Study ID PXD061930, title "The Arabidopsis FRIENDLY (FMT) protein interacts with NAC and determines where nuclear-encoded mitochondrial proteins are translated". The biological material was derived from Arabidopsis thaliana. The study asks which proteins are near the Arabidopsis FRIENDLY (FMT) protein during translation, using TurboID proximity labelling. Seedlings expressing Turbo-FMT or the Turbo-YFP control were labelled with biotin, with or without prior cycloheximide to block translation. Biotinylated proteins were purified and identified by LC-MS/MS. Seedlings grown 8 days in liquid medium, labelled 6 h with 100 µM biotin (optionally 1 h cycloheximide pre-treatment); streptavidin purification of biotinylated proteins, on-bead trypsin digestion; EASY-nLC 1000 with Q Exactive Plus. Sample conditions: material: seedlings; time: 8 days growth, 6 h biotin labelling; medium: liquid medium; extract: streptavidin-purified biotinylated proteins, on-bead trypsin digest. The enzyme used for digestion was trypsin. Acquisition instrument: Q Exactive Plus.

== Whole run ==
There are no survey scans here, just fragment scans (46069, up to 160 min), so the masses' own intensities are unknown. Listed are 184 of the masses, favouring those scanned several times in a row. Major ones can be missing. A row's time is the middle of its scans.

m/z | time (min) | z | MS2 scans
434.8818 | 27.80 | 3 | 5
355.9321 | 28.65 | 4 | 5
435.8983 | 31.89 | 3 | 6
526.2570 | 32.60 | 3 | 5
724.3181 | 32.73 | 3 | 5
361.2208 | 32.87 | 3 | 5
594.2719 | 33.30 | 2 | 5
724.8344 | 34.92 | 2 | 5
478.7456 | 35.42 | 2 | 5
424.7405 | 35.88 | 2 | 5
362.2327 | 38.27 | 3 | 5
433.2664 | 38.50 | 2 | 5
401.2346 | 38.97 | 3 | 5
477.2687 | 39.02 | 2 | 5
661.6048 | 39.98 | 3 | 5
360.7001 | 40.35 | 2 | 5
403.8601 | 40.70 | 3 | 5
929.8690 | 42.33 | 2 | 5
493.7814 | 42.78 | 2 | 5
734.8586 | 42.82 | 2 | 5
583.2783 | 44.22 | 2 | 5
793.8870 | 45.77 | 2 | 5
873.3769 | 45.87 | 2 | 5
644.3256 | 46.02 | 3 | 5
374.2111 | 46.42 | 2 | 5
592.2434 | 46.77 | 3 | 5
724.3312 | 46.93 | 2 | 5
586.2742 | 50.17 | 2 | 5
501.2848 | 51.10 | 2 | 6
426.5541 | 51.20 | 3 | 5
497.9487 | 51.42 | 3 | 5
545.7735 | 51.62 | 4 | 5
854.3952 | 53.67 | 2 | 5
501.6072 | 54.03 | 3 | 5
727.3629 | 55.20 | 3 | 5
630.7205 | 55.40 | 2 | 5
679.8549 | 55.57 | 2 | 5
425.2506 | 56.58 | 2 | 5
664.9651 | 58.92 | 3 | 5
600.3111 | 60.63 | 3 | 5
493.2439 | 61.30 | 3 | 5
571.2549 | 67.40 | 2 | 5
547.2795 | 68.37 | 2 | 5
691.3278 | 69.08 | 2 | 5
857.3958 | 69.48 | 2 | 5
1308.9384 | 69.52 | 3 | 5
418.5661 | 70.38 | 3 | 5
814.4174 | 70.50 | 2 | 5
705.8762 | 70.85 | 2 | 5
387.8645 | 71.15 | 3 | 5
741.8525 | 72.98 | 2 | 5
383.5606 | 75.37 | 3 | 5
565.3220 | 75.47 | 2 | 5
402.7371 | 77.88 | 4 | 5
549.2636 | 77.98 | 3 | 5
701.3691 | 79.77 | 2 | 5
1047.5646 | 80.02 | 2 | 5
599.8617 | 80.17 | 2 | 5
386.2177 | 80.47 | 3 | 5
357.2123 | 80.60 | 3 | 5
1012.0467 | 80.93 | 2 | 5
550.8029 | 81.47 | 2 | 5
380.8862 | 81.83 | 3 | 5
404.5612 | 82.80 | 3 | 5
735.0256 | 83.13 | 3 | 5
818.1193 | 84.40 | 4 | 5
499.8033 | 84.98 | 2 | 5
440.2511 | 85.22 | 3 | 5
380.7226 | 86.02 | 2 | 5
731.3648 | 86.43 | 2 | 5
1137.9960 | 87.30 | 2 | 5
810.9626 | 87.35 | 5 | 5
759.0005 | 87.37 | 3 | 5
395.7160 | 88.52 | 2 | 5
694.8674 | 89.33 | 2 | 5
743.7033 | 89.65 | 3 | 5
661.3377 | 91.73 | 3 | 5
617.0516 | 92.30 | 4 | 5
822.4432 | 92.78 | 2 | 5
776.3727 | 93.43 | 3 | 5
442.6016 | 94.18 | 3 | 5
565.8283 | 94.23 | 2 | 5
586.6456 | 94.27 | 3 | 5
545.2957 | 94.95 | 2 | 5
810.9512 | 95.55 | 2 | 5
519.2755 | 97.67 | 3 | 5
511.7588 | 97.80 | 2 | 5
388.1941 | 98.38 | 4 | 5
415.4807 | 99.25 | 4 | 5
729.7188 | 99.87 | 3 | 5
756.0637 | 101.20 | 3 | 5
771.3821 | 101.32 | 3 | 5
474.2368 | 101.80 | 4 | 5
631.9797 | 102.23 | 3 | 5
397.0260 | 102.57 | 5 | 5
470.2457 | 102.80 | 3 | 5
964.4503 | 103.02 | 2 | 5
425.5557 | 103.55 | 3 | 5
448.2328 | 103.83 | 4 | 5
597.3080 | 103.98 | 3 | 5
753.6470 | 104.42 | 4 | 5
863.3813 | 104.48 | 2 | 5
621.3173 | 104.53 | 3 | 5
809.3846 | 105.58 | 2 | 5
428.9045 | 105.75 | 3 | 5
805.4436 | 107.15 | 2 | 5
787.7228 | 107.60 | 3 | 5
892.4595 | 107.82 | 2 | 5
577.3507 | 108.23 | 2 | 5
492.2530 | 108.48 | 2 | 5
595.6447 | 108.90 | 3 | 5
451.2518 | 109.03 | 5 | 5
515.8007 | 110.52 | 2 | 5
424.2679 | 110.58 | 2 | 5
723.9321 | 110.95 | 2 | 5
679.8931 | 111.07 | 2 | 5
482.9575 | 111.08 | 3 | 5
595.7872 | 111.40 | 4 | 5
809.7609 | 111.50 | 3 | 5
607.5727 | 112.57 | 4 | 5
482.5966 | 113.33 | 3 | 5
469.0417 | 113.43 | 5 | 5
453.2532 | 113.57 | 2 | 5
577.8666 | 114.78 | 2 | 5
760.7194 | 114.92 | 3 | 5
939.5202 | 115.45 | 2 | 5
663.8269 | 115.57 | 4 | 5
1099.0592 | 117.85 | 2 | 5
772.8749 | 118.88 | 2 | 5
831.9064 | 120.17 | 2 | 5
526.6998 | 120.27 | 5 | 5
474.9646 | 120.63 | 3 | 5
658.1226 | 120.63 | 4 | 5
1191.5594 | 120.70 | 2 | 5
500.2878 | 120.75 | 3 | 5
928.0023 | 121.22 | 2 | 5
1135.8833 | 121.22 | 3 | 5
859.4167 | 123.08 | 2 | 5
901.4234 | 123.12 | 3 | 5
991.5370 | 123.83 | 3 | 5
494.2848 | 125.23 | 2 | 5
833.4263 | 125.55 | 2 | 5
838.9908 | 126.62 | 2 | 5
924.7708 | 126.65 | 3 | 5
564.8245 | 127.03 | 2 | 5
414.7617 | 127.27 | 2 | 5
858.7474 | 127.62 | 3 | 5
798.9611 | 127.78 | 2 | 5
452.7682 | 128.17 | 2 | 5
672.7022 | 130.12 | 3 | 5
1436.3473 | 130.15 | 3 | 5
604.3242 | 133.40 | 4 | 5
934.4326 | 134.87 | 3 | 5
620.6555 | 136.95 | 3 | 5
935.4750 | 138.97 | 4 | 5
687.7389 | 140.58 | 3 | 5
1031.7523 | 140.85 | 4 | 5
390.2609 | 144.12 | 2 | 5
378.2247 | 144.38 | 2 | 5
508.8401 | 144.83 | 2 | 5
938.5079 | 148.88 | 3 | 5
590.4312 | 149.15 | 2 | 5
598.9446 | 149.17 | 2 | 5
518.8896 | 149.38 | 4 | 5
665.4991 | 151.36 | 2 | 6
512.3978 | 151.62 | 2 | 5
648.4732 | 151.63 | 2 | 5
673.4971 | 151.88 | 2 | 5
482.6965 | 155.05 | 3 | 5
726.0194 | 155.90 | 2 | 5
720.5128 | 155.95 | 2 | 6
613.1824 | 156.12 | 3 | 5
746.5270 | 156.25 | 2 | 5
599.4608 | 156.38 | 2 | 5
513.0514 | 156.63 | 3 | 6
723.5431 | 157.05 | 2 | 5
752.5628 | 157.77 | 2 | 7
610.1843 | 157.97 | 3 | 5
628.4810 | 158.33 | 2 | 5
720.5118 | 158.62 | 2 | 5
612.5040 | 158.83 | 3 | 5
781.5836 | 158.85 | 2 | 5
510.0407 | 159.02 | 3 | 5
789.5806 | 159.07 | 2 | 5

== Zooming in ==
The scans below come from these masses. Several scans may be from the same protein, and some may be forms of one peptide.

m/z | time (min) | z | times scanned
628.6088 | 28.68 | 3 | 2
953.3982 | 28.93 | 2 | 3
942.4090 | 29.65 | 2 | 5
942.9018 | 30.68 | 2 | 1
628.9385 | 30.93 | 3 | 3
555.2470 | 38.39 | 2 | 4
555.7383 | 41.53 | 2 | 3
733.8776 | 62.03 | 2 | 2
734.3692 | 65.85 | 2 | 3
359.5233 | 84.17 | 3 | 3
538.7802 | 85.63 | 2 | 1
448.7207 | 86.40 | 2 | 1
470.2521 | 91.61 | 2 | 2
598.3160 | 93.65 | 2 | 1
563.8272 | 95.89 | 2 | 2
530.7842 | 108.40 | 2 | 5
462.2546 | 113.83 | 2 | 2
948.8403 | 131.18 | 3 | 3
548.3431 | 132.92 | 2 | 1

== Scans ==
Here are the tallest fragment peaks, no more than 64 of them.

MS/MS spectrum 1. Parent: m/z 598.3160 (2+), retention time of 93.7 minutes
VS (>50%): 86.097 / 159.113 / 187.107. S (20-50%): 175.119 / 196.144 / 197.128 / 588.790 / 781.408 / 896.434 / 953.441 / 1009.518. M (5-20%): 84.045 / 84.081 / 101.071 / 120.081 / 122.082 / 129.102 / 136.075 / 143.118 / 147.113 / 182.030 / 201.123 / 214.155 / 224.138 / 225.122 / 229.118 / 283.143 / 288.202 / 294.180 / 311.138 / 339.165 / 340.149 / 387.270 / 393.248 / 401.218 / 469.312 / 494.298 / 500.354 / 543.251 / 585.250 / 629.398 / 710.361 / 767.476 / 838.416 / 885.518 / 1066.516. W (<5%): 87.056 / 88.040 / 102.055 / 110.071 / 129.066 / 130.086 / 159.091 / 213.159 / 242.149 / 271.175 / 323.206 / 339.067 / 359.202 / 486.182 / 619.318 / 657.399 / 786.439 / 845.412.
Peak identities: 147.113 (y1) | 294.180 (y2) | 393.248 (y3) | 494.298 (y4) | 781.408 (y7) | 896.434 (y8) | 1009.518 (y9) | 187.107 (b2) | 129.102 (y1-H2O) | 130.086 (y1-NH3) | 159.113 (a2) | 201.123 (int(TV)) | 213.159 (int(VI)) | 229.118 (int(ID)) | 84.045 (immonium E-H2O) | 84.081 (immonium K-NH3) | 86.097 (immonium L/I) | 88.040 (immonium D) | 102.055 (immonium E) | 120.081 (immonium F)
Suggested sequence: SVIDASETVFK - 0.99

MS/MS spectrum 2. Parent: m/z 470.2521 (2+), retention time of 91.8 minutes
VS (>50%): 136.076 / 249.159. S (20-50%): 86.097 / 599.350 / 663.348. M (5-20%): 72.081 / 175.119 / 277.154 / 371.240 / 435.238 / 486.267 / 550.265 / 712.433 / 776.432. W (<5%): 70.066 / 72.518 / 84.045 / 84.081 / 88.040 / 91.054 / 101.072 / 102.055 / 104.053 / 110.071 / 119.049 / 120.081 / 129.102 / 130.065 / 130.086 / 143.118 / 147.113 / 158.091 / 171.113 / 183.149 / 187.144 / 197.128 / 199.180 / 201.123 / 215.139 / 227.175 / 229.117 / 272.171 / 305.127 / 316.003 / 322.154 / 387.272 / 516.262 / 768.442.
Peak identities: 175.119 (y1) | 322.154 (y2) | 435.238 (y3) | 550.265 (y4) | 663.348 (y5) | 776.432 (y6) | 277.154 (b2) | 158.091 (y1-NH3) | 305.127 (y2-NH3) | 371.240 (y3-CH4SO) | 486.267 (y4-CH4SO) | 599.350 (y5-CH4SO) | 712.433 (y6-CH4SO) | 249.159 (a2) | 199.180 (int(LL-CO)) | 201.123 (int(LD-CO)) | 227.175 (int(LL)) | 229.117 (int(LD)) | 86.097 (immonium L/I) | 88.040 (immonium D) | 104.053 (immonium M) | 136.076 (immonium Y)
Suggested sequence: YLLDLM[Oxidation]R - 0.99

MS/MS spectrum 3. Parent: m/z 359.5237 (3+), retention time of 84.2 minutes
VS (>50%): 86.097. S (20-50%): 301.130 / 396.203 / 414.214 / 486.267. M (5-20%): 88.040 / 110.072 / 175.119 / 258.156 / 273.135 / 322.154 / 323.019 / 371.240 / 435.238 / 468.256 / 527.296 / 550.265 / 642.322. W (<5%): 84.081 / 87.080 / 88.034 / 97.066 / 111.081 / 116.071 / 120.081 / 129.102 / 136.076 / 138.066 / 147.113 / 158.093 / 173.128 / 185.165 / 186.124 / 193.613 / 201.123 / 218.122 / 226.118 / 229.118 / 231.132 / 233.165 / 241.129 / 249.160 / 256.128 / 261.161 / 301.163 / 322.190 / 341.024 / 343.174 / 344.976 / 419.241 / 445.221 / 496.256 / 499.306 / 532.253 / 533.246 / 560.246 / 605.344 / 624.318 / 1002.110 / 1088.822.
Against scan 2, the neutral mass is about 137.06 Da heavier. The peaks in common include that scan's y1, y2, y3 and y4. Moved by the same mass: that scan's b2 to 414.214 (b3 here).
Peak identities: 175.119 (y1) | 322.154 (y2) | 435.238 (y3) | 218.122 (y3^2+) | 550.265 (y4) | 301.130 (b2) | 414.214 (b3) | 527.296 (b4) | 642.322 (b5) | 158.093 (y1-NH3) | 258.156 (y2-CH4SO) | 371.240 (y3-CH4SO) | 186.124 (y3-CH4SO^2+) | 486.267 (y4-CH4SO) | 532.253 (y4-H2O) | 396.203 (b3-H2O) | 624.318 (b5-H2O) | 273.135 (a2) | 499.306 (a4) | 201.123 (int(LD-CO)) | 229.118 (int(LD)) | 86.097 (immonium L/I) | 88.040 (immonium D) | 110.072 (immonium H) | 136.076 (immonium Y)
Suggested sequence: HYLLDLM[Oxidation]R - 0.99

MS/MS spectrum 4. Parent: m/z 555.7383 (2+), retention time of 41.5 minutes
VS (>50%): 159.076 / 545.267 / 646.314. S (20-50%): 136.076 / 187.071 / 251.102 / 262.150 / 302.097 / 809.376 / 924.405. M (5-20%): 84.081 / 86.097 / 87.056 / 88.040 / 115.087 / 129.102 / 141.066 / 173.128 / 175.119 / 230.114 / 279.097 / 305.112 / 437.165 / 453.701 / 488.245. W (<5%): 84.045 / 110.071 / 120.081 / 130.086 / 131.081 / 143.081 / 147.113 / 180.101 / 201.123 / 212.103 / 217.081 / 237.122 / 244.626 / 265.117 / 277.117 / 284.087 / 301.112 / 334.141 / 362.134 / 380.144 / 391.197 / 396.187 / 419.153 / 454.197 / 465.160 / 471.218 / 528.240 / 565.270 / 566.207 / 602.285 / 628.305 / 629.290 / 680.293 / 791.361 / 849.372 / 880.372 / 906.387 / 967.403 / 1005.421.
Peak identities: 175.119 (y1) | 262.150 (y2) | 391.197 (y3) | 488.245 (y4) | 545.267 (y5) | 646.314 (y6) | 809.376 (y7) | 924.405 (y8) | 187.071 (b2) | 302.097 (b3) | 465.160 (b4) | 566.207 (b5) | 471.218 (y4-NH3) | 528.240 (y5-NH3) | 628.305 (y6-H2O) | 629.290 (y6-NH3) | 791.361 (y7-H2O) | 396.187 (y7-H2O^2+) | 906.387 (y8-H2O) | 453.701 (y8-H2O^2+) | 454.197 (y8-NH3^2+) | 284.087 (b3-H2O) | 88.040 (a1) | 159.076 (a2) | 437.165 (a4) | 217.081 (int(ES)) | 237.122 (int(YT-CO)) | 251.102 (int(N[Deamidated]Y-CO)) | 265.117 (int(YT)) | 279.097 (int(N[Deamidated]Y)) | 362.134 (int(N[Deamidated]YT-H2O)) | 380.144 (int(N[Deamidated]YT)) | 84.045 (immonium E-H2O) | 136.076 (immonium Y)
Suggested sequence: DAN[Deamidated]YTGPESR - 0.99

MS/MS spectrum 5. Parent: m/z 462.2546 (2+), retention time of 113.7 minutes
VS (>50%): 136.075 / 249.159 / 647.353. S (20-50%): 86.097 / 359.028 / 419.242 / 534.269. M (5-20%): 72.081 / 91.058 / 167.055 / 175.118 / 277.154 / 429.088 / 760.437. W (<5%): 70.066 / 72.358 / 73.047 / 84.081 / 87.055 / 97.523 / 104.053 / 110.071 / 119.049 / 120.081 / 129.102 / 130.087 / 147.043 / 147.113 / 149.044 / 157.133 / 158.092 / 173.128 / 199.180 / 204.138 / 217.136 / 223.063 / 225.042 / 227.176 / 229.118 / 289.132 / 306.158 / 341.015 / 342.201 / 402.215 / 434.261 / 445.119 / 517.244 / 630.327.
Compared with scan 2, this peptide measures about 16.00 Da lighter. Shared peaks include that scan's b2 and y1. Moved by the same mass: that scan's y2 to 306.158, y3 to 419.242, y4 to 534.269, y5 to 647.353, y6 to 760.437.
Peak identities: 175.118 (y1) | 306.158 (y2) | 419.242 (y3) | 534.269 (y4) | 647.353 (y5) | 760.437 (y6) | 277.154 (b2) | 158.092 (y1-NH3) | 289.132 (y2-NH3) | 402.215 (y3-NH3) | 517.244 (y4-NH3) | 630.327 (y5-NH3) | 249.159 (a2) | 199.180 (int(LL-CO)) | 227.176 (int(LL)) | 229.118 (int(LD)) | 342.201 (int(LLD)) | 86.097 (immonium L/I) | 104.053 (immonium M) | 136.075 (immonium Y)
Suggested sequence: YLLDLMR - 0.99

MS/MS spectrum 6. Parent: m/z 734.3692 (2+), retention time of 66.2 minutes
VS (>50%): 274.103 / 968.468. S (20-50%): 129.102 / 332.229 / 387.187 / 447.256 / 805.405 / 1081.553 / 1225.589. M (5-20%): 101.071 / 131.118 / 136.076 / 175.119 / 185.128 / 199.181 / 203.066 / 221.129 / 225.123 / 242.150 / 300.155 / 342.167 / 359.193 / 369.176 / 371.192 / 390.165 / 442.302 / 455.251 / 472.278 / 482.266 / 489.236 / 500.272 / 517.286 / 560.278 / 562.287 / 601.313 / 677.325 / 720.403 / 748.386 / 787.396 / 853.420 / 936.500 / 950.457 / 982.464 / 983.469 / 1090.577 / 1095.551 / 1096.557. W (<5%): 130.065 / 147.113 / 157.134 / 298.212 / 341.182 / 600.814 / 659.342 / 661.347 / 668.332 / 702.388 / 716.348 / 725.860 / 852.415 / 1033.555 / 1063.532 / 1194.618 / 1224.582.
Peak identities: 147.113 (y1) | 332.229 (y3) | 447.256 (y4) | 562.287 (y5) | 661.347 (y6) | 748.386 (y7) | 805.405 (y8) | 968.468 (y9) | 1081.553 (y10) | 203.066 (b2) | 274.103 (b3) | 387.187 (b4) | 500.272 (b5) | 129.102 (y1-H2O) | 787.396 (y8-H2O) | 950.457 (y9-H2O) | 1063.532 (y10-H2O) | 369.176 (b4-H2O) | 482.266 (b5-H2O) | 359.193 (a4) | 472.278 (a5) | 725.860 (p-NH3^2+) | 157.134 (int(AL-CO)) | 185.128 (int(AL)) | 298.212 (int(ALL)) | 300.155 (int(DAL)) | 136.076 (immonium Y)
Suggested sequence: SDALLYGSVDN[Deamidated]GKK - 0.99

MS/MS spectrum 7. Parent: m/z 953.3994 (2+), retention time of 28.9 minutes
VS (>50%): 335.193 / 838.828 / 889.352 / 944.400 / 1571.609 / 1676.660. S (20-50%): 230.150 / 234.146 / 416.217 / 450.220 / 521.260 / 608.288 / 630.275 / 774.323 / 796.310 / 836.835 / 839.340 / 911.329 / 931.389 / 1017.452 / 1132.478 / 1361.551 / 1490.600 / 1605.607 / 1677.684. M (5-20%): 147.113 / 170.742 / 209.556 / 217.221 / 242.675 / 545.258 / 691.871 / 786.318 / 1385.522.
Peak identities: 147.113 (y1) | 234.146 (y2) | 335.193 (y3) | 450.220 (y4) | 521.260 (y5) | 608.288 (y6) | 1132.478 (y11) | 1361.551 (y14) | 1490.600 (y15) | 1605.607 (y16) | 1676.660 (y17) | 838.828 (y17^2+) | 230.150 (b2) | 416.217 (b4) | 545.258 (b5) | 774.323 (b8) | 911.329 (b9) | 1385.522 (b14) | 1571.609 (b16) | 786.318 (b16^2+) | 836.835 (b17^2+) | 944.400 (p-H2O^2+)
Suggested sequence: TKADEGGDDSSNVSADTSK + a sodium ion in place of a proton (+21.982 Da) (site open) - 0.90

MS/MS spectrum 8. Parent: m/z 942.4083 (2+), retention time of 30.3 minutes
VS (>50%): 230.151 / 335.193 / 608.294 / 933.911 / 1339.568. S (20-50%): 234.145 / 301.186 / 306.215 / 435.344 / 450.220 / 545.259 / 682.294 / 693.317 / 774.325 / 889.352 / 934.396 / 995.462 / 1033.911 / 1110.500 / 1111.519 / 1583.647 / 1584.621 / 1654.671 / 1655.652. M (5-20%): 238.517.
Against scan 7, the neutral mass is about 21.98 Da lighter. The peaks in common include that scan's b2, b5, b8, y2, y3, y4 and y6. Moved by the same mass: scan 7's b9 to 889.352, y11 to 1110.500, y14 to 1339.568, y16 to 1583.647, y17 to 1654.671.
Peak identities: 234.145 (y2) | 335.193 (y3) | 450.220 (y4) | 608.294 (y6) | 995.462 (y10) | 1110.500 (y11) | 1339.568 (y14) | 1583.647 (y16) | 1654.671 (y17) | 230.151 (b2) | 301.186 (b3) | 545.259 (b5) | 774.325 (b8) | 889.352 (b9) | 682.294 (b14^2+) | 933.911 (p-NH3^2+)
Suggested sequence: TKADEGGDDSSNVSADTSK - 0.99

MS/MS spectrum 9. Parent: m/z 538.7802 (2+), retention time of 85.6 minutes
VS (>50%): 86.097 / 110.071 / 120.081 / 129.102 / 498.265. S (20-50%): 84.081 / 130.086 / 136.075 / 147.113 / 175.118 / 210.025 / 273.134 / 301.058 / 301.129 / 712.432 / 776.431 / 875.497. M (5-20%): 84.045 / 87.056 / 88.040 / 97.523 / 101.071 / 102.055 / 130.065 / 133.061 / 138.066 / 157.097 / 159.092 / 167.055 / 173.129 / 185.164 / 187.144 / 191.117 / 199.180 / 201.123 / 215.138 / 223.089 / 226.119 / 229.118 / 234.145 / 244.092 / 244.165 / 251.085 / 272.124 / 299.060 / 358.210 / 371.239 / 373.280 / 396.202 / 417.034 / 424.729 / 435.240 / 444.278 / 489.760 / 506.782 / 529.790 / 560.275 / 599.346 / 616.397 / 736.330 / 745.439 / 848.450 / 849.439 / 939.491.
The same neutral mass as scan 3, in a different charge state. The peaks in common include scan 3's b2, y1 and y3.
Peak identities: 175.118 (y1) | 435.240 (y3) | 776.431 (y6) | 939.491 (y7) | 301.129 (b2) | 371.239 (y3-CH4SO) | 599.346 (y5-CH4SO) | 712.432 (y6-CH4SO) | 875.497 (y7-CH4SO) | 396.202 (b3-H2O) | 273.134 (a2) | 506.782 (p-CH4SO^2+) | 86.097 (immonium L/I) | 88.040 (immonium D) | 110.071 (immonium H) | 136.075 (immonium Y)
Suggested sequence: HYLLDLM[Oxidation]R - 0.99

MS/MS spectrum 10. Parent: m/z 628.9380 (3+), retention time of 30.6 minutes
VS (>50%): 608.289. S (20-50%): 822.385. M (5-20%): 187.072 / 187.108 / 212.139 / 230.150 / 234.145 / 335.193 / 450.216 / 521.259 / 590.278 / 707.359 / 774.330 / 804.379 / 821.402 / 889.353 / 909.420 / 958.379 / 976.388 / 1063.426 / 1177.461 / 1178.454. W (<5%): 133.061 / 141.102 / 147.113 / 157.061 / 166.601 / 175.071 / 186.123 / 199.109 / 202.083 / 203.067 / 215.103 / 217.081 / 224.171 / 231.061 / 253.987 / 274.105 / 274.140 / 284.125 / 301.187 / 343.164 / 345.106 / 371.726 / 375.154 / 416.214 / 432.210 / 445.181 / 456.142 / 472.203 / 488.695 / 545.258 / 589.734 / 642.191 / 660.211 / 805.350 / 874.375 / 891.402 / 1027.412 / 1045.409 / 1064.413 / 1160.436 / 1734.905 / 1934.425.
Relative to scan 8, the neutral mass is about 0.99 Da heavier. Recurring here: that scan's b3, b5, b8, b9, y2, y3, y4 and y6.
Peak identities: 147.113 (y1) | 234.145 (y2) | 335.193 (y3) | 450.216 (y4) | 521.259 (y5) | 608.289 (y6) | 707.359 (y7) | 822.385 (y8) | 909.420 (y9) | 230.150 (b2) | 301.187 (b3) | 416.214 (b4) | 545.258 (b5) | 774.330 (b8) | 889.353 (b9) | 445.181 (b9^2+) | 976.388 (b10) | 488.695 (b10^2+) | 1063.426 (b11) | 1178.454 (b12) | 432.210 (y4-H2O) | 590.278 (y6-H2O) | 804.379 (y8-H2O) | 805.350 (y8-NH3) | 891.402 (y9-H2O) | 212.139 (b2-H2O) | 958.379 (b10-H2O) | 1045.409 (b11-H2O) | 1160.436 (b12-H2O) | 157.061 (int(SS-H2O)) | 175.071 (int(SS)) | 187.072 (int(AD)) | 187.108 (int(VS)) | 203.067 (int(DS)) | 215.103 (int(N[Deamidated]V)) | 217.081 (int(DT)) | 231.061 (int(DD)) | 274.105 (int(SAD)) | 345.106 (int(GGDD)) | 375.154 (int(SADT))
Suggested sequence: TKADEGGDDSSN[Deamidated]VSADTSK - 0.95

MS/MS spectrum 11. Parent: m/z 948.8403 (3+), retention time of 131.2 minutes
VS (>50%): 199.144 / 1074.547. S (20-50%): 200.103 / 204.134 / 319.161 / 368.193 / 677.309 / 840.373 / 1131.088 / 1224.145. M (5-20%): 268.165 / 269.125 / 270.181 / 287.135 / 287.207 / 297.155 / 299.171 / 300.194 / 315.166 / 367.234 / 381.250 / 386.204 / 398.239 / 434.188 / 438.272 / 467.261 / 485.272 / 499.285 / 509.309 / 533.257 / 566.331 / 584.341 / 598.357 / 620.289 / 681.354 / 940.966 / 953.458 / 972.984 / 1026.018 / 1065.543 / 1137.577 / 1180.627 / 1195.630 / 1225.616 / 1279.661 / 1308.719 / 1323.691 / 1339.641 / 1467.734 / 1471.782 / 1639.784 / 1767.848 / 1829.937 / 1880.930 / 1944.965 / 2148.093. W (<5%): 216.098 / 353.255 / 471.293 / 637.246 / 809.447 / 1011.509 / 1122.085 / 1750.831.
Peak identities: 204.134 (y2) | 319.161 (y3) | 434.188 (y4) | 533.257 (y5) | 620.289 (y6) | 677.309 (y7) | 840.373 (y8) | 953.458 (y9) | 1137.577 (y11) | 1339.641 (y13) | 1467.734 (y14) | 1639.784 (y16) | 1767.848 (y17) | 1880.930 (y18) | 940.966 (y18^2+) | 1026.018 (y20^2+) | 2148.093 (y21) | 1074.547 (y21^2+) | 1131.088 (y22^2+) | 1180.627 (y23^2+) | 1224.145 (y24^2+) | 1323.691 (y26^2+) | 199.144 (b2) | 270.181 (b3) | 398.239 (b4) | 485.272 (b5) | 584.341 (b6) | 1065.543 (y21-H2O^2+) | 1122.085 (y22-H2O^2+) | 1279.661 (y25-NH3^2+) | 467.261 (b5-H2O) | 566.331 (b6-H2O) | 200.103 (int(AQ)) | 216.098 (int(QS)) | 268.165 (int(LPG)) | 269.125 (int(AQS-H2O)) | 287.135 (int(AQS)) | 297.155 (int(QSV-H2O)) | 299.171 (int(VAQ)) | 300.194 (int(SVL)) | 315.166 (int(QSV)) | 367.234 (int(VLPG)) | 381.250 (int(LPGI)) | 386.204 (int(VAQS)) | 509.309 (int(PGILQ))
Suggested sequence: VVAQSVLPGILQGDKSDALLYGSVDN[Deamidated]GK - 0.99

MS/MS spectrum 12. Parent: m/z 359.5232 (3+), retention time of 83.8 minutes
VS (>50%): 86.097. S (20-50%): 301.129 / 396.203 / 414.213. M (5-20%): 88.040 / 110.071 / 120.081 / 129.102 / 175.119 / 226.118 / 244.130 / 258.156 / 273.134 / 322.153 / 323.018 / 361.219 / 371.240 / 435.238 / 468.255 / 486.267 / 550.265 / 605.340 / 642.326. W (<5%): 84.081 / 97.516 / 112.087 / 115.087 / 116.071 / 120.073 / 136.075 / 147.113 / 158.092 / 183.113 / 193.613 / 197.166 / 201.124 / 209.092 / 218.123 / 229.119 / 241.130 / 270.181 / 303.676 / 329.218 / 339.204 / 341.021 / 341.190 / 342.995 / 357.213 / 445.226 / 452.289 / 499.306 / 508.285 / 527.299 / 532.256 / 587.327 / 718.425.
Same precursor as scan 3 and at about the same time. Shared peaks include scan 3's b3, b4, b5, y1, y2, y3, y3^2+ and y4.
Peak identities: 175.119 (y1) | 322.153 (y2) | 435.238 (y3) | 218.123 (y3^2+) | 550.265 (y4) | 301.129 (b2) | 414.213 (b3) | 527.299 (b4) | 642.326 (b5) | 158.092 (y1-NH3) | 258.156 (y2-CH4SO) | 371.240 (y3-CH4SO) | 486.267 (y4-CH4SO) | 532.256 (y4-H2O) | 396.203 (b3-H2O) | 273.134 (a2) | 499.306 (a4) | 86.097 (immonium L/I) | 88.040 (immonium D) | 110.071 (immonium H) | 112.087 (immonium R-NH3) | 136.075 (immonium Y)
Suggested sequence: HYLLDLM[Oxidation]R - 0.99
Further peaks fit a co-eluting peptide: IDKLPFSVR, charge 3, m/z 358.88; its peaks: 229.119 (b2) | 357.213 (b3) | 361.219 (y3) | 508.285 (y4) | 605.340 (y5) | 718.425 (y6)

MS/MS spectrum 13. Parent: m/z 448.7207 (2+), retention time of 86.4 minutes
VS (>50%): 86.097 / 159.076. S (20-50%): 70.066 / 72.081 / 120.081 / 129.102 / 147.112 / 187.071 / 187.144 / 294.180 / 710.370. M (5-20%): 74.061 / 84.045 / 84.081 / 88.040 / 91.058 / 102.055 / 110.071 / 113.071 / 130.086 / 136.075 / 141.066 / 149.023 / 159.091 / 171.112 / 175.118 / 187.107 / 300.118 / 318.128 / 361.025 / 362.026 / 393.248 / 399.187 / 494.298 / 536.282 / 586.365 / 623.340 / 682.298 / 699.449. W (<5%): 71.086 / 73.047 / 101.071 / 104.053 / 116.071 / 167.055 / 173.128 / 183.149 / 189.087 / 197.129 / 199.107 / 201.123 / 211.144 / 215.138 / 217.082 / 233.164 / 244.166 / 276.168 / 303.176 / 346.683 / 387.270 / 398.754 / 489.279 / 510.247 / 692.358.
Against scan 1, this peptide measures about 299.19 Da lighter. Recurring here: that scan's y1, y2, y3 and y4.
Peak identities: 147.112 (y1) | 294.180 (y2) | 393.248 (y3) | 494.298 (y4) | 623.340 (y5) | 710.370 (y6) | 187.071 (b2) | 129.102 (y1-H2O) | 130.086 (y1-NH3) | 276.168 (y2-H2O) | 692.358 (y6-H2O) | 346.683 (y6-H2O^2+) | 88.040 (a1) | 159.076 (a2) | 173.128 (int(TV-CO)) | 189.087 (int(SE-CO)) | 201.123 (int(TV)) | 217.082 (int(SE)) | 300.118 (int(SET-H2O)) | 318.128 (int(SET)) | 72.081 (immonium V) | 74.061 (immonium T) | 84.045 (immonium E-H2O) | 84.081 (immonium K-NH3) | 102.055 (immonium E) | 120.081 (immonium F)
Suggested sequence: DASETVFK - 0.99

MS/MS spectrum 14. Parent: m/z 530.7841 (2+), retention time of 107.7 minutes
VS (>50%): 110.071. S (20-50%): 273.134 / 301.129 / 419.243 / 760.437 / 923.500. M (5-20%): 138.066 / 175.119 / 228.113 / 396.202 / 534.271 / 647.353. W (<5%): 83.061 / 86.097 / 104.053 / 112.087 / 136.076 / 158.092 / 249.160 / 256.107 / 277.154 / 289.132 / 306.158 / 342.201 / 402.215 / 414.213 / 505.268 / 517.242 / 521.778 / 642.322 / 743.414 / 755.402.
Relative to scan 9, this peptide measures about 15.99 Da lighter. Shared peaks include scan 9's b2 and y1. Shifted by that mass: scan 9's y3 to 419.243, y6 to 760.437, y7 to 923.500.
Peak identities: 175.119 (y1) | 306.158 (y2) | 419.243 (y3) | 534.271 (y4) | 647.353 (y5) | 760.437 (y6) | 923.500 (y7) | 301.129 (b2) | 414.213 (b3) | 642.322 (b5) | 755.402 (b6) | 158.092 (y1-NH3) | 289.132 (y2-NH3) | 402.215 (y3-NH3) | 517.242 (y4-NH3) | 743.414 (y6-NH3) | 396.202 (b3-H2O) | 273.134 (a2) | 521.778 (p-H2O^2+) | 249.160 (int(YL-CO)) | 277.154 (int(YL)) | 342.201 (int(LLD)) | 505.268 (int(YLLD)) | 86.097 (immonium L/I) | 104.053 (immonium M) | 110.071 (immonium H) | 112.087 (immonium R-NH3) | 136.076 (immonium Y)
Suggested sequence: HYLLDLMR - 0.99

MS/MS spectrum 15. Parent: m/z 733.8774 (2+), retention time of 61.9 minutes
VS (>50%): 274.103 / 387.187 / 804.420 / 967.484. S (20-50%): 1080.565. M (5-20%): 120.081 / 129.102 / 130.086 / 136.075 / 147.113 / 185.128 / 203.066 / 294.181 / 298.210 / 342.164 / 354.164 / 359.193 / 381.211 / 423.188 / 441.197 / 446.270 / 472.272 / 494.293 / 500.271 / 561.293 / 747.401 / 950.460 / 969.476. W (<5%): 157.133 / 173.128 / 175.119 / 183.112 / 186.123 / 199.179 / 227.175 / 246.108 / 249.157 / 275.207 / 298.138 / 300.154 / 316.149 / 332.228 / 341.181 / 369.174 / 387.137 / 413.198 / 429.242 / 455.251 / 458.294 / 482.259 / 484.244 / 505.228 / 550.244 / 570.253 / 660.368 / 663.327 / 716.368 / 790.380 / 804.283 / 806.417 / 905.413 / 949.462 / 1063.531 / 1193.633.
Against scan 6, the neutral mass is about 0.98 Da lighter. The peaks in common include scan 6's b2, b3, b4, b5, y1 and y3. Shifted by that mass: scan 6's y4 to 446.270, y5 to 561.293, y6 to 660.368, y7 to 747.401, y8 to 804.420.
Peak identities: 147.113 (y1) | 275.207 (y2) | 332.228 (y3) | 446.270 (y4) | 561.293 (y5) | 660.368 (y6) | 747.401 (y7) | 804.420 (y8) | 967.484 (y9) | 484.244 (y9^2+) | 1080.565 (y10) | 203.066 (b2) | 274.103 (b3) | 387.187 (b4) | 500.271 (b5) | 663.327 (b6) | 129.102 (y1-H2O) | 130.086 (y1-NH3) | 429.242 (y4-NH3) | 949.462 (y9-H2O) | 950.460 (y9-NH3) | 1063.531 (y10-NH3) | 369.174 (b4-H2O) | 482.259 (b5-H2O) | 246.108 (a3) | 359.193 (a4) | 472.272 (a5) | 157.133 (int(AL-CO)) | 185.128 (int(AL)) | 186.123 (int(GK)) | 199.179 (int(LL-CO)) | 227.175 (int(LL)) | 298.210 (int(ALL)) | 300.154 (int(DAL)) | 136.075 (immonium Y)
Suggested sequence: SDALLYGSVDNGKK - 0.99

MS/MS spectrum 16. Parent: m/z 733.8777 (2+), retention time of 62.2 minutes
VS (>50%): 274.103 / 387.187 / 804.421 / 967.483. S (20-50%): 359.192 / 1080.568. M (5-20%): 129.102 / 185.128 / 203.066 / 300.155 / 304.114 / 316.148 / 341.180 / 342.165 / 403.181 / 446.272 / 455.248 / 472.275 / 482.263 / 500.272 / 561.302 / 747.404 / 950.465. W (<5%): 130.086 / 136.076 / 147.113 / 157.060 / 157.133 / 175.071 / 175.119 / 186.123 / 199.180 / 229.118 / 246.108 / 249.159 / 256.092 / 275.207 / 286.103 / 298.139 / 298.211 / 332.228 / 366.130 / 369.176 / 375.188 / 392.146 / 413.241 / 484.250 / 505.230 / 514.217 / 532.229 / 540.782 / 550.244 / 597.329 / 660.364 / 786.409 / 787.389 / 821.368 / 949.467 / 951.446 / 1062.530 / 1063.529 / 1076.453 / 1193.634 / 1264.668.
The same precursor as scan 15 and at about the same time. Recurring here: scan 15's y4, y5, y6, y7, y8, y9, y9^2+ and y10.
Peak identities: 147.113 (y1) | 275.207 (y2) | 332.228 (y3) | 446.272 (y4) | 561.302 (y5) | 660.364 (y6) | 747.404 (y7) | 804.421 (y8) | 967.483 (y9) | 484.250 (y9^2+) | 1080.568 (y10) | 540.782 (y10^2+) | 597.329 (y11^2+) | 203.066 (b2) | 274.103 (b3) | 387.187 (b4) | 500.272 (b5) | 129.102 (y1-H2O) | 130.086 (y1-NH3) | 786.409 (y8-H2O) | 787.389 (y8-NH3) | 949.467 (y9-H2O) | 950.465 (y9-NH3) | 1063.529 (y10-NH3) | 256.092 (b3-H2O) | 369.176 (b4-H2O) | 482.263 (b5-H2O) | 175.071 (a2) | 246.108 (a3) | 359.192 (a4) | 472.275 (a5) | 157.133 (int(AL-CO)) | 185.128 (int(AL)) | 186.123 (int(GK)) | 298.211 (int(ALL)) | 300.155 (int(DAL)) | 413.241 (int(DALL)) | 136.076 (immonium Y)
Suggested sequence: SDALLYGSVDNGKK - 0.99

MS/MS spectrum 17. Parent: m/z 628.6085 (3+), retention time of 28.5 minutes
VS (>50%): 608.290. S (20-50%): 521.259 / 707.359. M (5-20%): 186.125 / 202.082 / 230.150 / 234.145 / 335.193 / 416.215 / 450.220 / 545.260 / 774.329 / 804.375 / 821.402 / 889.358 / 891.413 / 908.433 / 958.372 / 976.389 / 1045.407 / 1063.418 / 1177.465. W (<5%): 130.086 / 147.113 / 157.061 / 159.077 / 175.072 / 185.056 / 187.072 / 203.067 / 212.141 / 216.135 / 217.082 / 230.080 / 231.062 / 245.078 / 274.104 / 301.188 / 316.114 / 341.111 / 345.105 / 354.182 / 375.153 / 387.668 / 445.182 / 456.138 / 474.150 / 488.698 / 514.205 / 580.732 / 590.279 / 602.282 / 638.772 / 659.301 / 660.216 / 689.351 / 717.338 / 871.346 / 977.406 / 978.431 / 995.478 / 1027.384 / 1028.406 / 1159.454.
Same neutral mass as scan 8, in a different charge state, but 2 min earlier. Shared peaks include that scan's b3, b5, b8, b9, y2, y3, y4 and y6.
Peak identities: 147.113 (y1) | 234.145 (y2) | 335.193 (y3) | 450.220 (y4) | 521.259 (y5) | 608.290 (y6) | 707.359 (y7) | 354.182 (y7^2+) | 821.402 (y8) | 908.433 (y9) | 230.150 (b2) | 301.188 (b3) | 416.215 (b4) | 545.260 (b5) | 602.282 (b6) | 659.301 (b7) | 774.329 (b8) | 387.668 (b8^2+) | 889.358 (b9) | 445.182 (b9^2+) | 976.389 (b10) | 488.698 (b10^2+) | 1063.418 (b11) | 1177.465 (b12) | 638.772 (b13^2+) | 130.086 (y1-NH3) | 216.135 (y2-H2O) | 590.279 (y6-H2O) | 689.351 (y7-H2O) | 804.375 (y8-NH3) | 891.413 (y9-NH3) | 212.141 (b2-H2O) | 871.346 (b9-H2O) | 958.372 (b10-H2O) | 1045.407 (b11-H2O) | 1159.454 (b12-H2O) | 157.061 (int(SS-H2O)) | 159.077 (int(SA)) | 175.072 (int(SS)) | 185.056 (int(DS-H2O)) | 187.072 (int(AD)) | 202.082 (int(SN)) | 203.067 (int(DS)) | 217.082 (int(DT)) | 230.080 (int(GGD)) | 231.062 (int(DD)) | 245.078 (int(DE)) | 274.104 (int(SAD)) | 316.114 (int(ADE)) | 345.105 (int(GGDD)) | 375.153 (int(SADT))
Suggested sequence: TKADEGGDDSSNVSADTSK - 0.99

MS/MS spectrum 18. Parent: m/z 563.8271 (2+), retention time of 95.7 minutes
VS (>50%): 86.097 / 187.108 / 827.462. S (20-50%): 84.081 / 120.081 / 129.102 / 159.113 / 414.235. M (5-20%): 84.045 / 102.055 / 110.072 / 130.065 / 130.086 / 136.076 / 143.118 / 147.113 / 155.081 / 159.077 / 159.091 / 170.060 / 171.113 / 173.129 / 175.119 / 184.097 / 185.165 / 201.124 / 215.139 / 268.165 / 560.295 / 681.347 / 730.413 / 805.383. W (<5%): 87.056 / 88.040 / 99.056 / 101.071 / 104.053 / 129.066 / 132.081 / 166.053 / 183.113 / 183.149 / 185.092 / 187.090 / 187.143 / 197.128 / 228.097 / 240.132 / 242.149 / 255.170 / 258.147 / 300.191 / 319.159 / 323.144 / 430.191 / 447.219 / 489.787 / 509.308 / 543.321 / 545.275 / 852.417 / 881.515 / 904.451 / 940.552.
Peak identities: 147.113 (y1) | 319.159 (y3) | 447.219 (y4) | 730.413 (y7) | 827.462 (y8) | 414.235 (y8^2+) | 940.552 (y9) | 187.108 (b2) | 300.191 (b3) | 129.102 (y1-H2O) | 130.086 (y1-NH3) | 430.191 (y4-NH3) | 159.113 (a2) | 143.118 (int(GI-CO)) | 155.081 (int(PG)) | 171.113 (int(GI)) | 242.149 (int(LQ)) | 268.165 (int(LPG)) | 509.308 (int(PGILQ)) | 84.045 (immonium Q-NH3) | 84.081 (immonium K-NH3) | 86.097 (immonium L/I) | 88.040 (immonium D) | 101.071 (immonium Q)
Suggested sequence: SVLPGILQGDK - 0.99

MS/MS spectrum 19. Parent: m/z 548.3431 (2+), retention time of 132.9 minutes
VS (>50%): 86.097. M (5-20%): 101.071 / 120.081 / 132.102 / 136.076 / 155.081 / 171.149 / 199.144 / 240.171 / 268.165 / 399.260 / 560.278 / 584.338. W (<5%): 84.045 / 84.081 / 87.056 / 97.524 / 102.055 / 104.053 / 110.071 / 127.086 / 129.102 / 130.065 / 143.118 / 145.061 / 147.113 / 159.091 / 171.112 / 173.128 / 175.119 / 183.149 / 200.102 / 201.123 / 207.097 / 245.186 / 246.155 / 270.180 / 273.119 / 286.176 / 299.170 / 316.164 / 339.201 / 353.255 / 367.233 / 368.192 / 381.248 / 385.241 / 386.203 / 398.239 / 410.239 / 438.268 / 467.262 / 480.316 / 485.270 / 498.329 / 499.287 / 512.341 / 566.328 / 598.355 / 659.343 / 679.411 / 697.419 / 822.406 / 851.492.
Against scan 11, the neutral mass is about 1748.83 Da lighter. Shared peaks include that scan's b2, b3, b4, b5 and b6. Moved by the same mass: that scan's y18 to 132.102 (y1 here), y21 to 399.260 (y4 here).
Peak identities: 132.102 (y1) | 245.186 (y2) | 399.260 (y4) | 512.341 (y5) | 199.144 (b2) | 270.180 (b3) | 398.239 (b4) | 485.270 (b5) | 584.338 (b6) | 697.419 (b7) | 851.492 (b9) | 381.248 (y4-H2O) | 467.262 (b5-H2O) | 566.328 (b6-H2O) | 679.411 (b7-H2O) | 171.149 (a2) | 127.086 (int(PG-CO)) | 143.118 (int(VA-CO)) | 155.081 (int(PG)) | 171.112 (int(VA)) | 200.102 (int(AQ)) | 268.165 (int(LPG)) | 299.170 (int(VAQ)) | 367.233 (int(VLPG)) | 386.203 (int(VAQS)) | 84.045 (immonium Q-NH3) | 86.097 (immonium L/I) | 101.071 (immonium Q)
Suggested sequence: VVAQSVLPGIL - 0.99

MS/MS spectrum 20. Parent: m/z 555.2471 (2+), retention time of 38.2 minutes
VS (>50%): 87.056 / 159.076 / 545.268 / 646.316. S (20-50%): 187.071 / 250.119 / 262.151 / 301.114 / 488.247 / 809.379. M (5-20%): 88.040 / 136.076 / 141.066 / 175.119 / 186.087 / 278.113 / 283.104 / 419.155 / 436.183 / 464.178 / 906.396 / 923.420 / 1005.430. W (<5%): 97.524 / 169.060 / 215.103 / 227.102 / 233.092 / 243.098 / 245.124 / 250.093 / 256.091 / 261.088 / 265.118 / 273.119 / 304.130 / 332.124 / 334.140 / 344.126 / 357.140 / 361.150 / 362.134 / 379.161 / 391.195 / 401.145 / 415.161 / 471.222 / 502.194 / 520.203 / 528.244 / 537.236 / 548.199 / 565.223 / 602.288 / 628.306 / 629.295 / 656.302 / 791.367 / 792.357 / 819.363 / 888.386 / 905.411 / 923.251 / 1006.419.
Against scan 4, the neutral mass is about 0.98 Da lighter. Recurring here: scan 4's b2, y1, y2, y3, y4, y5, y6 and y7. Moved by the same mass: that scan's b3 to 301.114, b4 to 464.178, b5 to 565.223, y8 to 923.420.
Peak identities: 175.119 (y1) | 262.151 (y2) | 391.195 (y3) | 488.247 (y4) | 545.268 (y5) | 646.316 (y6) | 809.379 (y7) | 923.420 (y8) | 187.071 (b2) | 301.114 (b3) | 464.178 (b4) | 565.223 (b5) | 245.124 (y2-NH3) | 471.222 (y4-NH3) | 528.244 (y5-NH3) | 628.306 (y6-H2O) | 629.295 (y6-NH3) | 791.367 (y7-H2O) | 792.357 (y7-NH3) | 905.411 (y8-H2O) | 906.396 (y8-NH3) | 169.060 (b2-H2O) | 283.104 (b3-H2O) | 548.199 (b5-NH3) | 88.040 (a1) | 159.076 (a2) | 273.119 (a3) | 436.183 (a4) | 186.087 (int(AN)) | 227.102 (int(PE)) | 250.119 (int(NY-CO)) | 265.118 (int(YT)) | 278.113 (int(NY)) | 361.150 (int(NYT-H2O)) | 379.161 (int(NYT)) | 87.056 (immonium N) | 136.076 (immonium Y)
Suggested sequence: DANYTGPESR - 0.99

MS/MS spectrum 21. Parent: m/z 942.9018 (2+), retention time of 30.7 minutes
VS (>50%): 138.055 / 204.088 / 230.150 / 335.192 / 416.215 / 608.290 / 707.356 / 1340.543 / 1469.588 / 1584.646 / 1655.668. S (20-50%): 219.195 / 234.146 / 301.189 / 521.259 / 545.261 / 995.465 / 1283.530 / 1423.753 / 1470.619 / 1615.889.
The same neutral mass as scan 10, in a different charge state and at about the same time. Recurring here: that scan's b3, b4, b5, y2, y3, y5, y6 and y7.
Peak identities: 234.146 (y2) | 335.192 (y3) | 521.259 (y5) | 608.290 (y6) | 707.356 (y7) | 1283.530 (y13) | 1340.543 (y14) | 1469.588 (y15) | 1655.668 (y17) | 230.150 (b2) | 301.189 (b3) | 416.215 (b4) | 545.261 (b5)
Suggested sequence: TKADEGGDDSSN[Deamidated]VSADTSK - 0.55

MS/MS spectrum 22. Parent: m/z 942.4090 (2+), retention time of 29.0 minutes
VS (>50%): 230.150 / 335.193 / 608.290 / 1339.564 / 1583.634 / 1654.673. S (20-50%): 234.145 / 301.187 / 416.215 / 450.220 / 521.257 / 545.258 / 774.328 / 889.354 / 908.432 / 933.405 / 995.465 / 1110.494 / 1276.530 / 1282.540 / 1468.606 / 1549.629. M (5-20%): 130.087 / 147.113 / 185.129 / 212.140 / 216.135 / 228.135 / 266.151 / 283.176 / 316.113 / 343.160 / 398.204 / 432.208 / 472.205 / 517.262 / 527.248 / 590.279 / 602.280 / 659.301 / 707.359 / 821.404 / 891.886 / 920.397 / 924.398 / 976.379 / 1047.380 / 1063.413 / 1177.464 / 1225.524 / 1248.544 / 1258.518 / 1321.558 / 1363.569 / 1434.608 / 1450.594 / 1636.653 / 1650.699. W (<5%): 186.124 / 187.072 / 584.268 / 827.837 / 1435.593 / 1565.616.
Same neutral mass as scan 17, in a different charge state and at about the same time. Recurring here: that scan's y2, y3, y4, y5, y6, y7, y8 and y9.
Peak identities: 147.113 (y1) | 234.145 (y2) | 335.193 (y3) | 450.220 (y4) | 521.257 (y5) | 608.290 (y6) | 707.359 (y7) | 821.404 (y8) | 908.432 (y9) | 995.465 (y10) | 1110.494 (y11) | 1225.524 (y12) | 1282.540 (y13) | 1339.564 (y14) | 1468.606 (y15) | 1583.634 (y16) | 1654.673 (y17) | 827.837 (y17^2+) | 891.886 (y18^2+) | 230.150 (b2) | 301.187 (b3) | 416.215 (b4) | 545.258 (b5) | 602.280 (b6) | 659.301 (b7) | 774.328 (b8) | 889.354 (b9) | 976.379 (b10) | 1063.413 (b11) | 1177.464 (b12) | 1276.530 (b13) | 1363.569 (b14) | 1434.608 (b15) | 1549.629 (b16) | 130.087 (y1-NH3) | 216.135 (y2-H2O) | 432.208 (y4-H2O) | 590.279 (y6-H2O) | 1321.558 (y14-H2O) | 1450.594 (y15-H2O) | 1565.616 (y16-H2O) | 1636.653 (y17-H2O) | 212.140 (b2-H2O) | 283.176 (b3-H2O) | 398.204 (b4-H2O) | 527.248 (b5-H2O) | 584.268 (b6-H2O) | 1258.518 (b13-H2O) | 517.262 (a5) | 1248.544 (a13) | 933.405 (p-H2O^2+) | 187.072 (int(AD)) | 316.113 (int(ADE))
Suggested sequence: TKADEGGDDSSNVSADTSK - 0.99

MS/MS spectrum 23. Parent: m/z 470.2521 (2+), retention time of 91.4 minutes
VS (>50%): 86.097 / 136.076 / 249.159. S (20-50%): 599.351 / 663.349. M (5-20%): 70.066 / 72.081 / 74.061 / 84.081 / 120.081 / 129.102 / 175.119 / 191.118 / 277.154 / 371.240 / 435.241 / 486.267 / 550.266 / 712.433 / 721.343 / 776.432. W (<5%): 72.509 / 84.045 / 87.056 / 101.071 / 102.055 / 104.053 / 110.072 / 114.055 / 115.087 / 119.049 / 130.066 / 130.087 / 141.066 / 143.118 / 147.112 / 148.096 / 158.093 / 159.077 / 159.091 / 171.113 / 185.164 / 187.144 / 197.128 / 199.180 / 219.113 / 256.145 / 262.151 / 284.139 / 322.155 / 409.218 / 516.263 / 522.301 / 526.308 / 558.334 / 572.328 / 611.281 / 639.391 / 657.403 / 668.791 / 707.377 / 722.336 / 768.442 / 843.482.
The same precursor as scan 2 and at about the same time. The peaks in common include scan 2's b2, y1, y2, y3, y4, y5 and y6.
Peak identities: 175.119 (y1) | 322.155 (y2) | 435.241 (y3) | 550.266 (y4) | 663.349 (y5) | 776.432 (y6) | 277.154 (b2) | 158.093 (y1-NH3) | 371.240 (y3-CH4SO) | 486.267 (y4-CH4SO) | 599.351 (y5-CH4SO) | 712.433 (y6-CH4SO) | 249.159 (a2) | 86.097 (immonium L/I) | 104.053 (immonium M) | 136.076 (immonium Y)
Suggested sequence: YLLDLM[Oxidation]R - 0.99

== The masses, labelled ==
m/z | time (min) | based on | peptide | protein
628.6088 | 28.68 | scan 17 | TKADEGGDDSSNVSADTSK | FMT
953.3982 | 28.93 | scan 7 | TKADEGGDDSSNVSADTSK + a sodium ion in place of a proton (+21.982 Da) (site open) | FMT
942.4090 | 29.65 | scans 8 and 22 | TKADEGGDDSSNVSADTSK | FMT
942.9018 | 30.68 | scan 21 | TKADEGGDDSSN[Deamidated]VSADTSK (uncertain) | FMT, if the peptide is right
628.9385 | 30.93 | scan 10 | TKADEGGDDSSN[Deamidated]VSADTSK | FMT
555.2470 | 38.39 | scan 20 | DANYTGPESR | FMT
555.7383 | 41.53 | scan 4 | DAN[Deamidated]YTGPESR | FMT
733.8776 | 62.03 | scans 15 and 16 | SDALLYGSVDNGKK | FMT
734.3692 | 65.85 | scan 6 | SDALLYGSVDN[Deamidated]GKK | FMT
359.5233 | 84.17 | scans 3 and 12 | HYLLDLM[Oxidation]R | FMT
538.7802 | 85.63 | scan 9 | HYLLDLM[Oxidation]R | FMT
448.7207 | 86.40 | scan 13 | DASETVFK | FMT
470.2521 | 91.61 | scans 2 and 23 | YLLDLM[Oxidation]R | FMT
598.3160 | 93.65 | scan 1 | SVIDASETVFK | FMT
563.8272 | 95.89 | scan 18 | SVLPGILQGDK | FMT
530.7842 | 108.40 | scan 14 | HYLLDLMR | FMT
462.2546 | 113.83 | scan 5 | YLLDLMR | FMT
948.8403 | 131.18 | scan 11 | VVAQSVLPGILQGDKSDALLYGSVDN[Deamidated]GK | FMT
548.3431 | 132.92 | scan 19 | VVAQSVLPGIL | FMT

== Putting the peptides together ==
- Scans 1, 2, 3, 4, 5, 6, 7, 8, 9, 10, 11, 12, 13, 14, 15, 16, 17, 18, 19, 20, 22 and 23: 10 peptides of Clustered mitochondria protein (FMT, F4J5S1). These scans cover residues 575-603, 627-637, 654-661, 666-675 and 700-718 of its 1407 residues. Scan 21 may belong here too.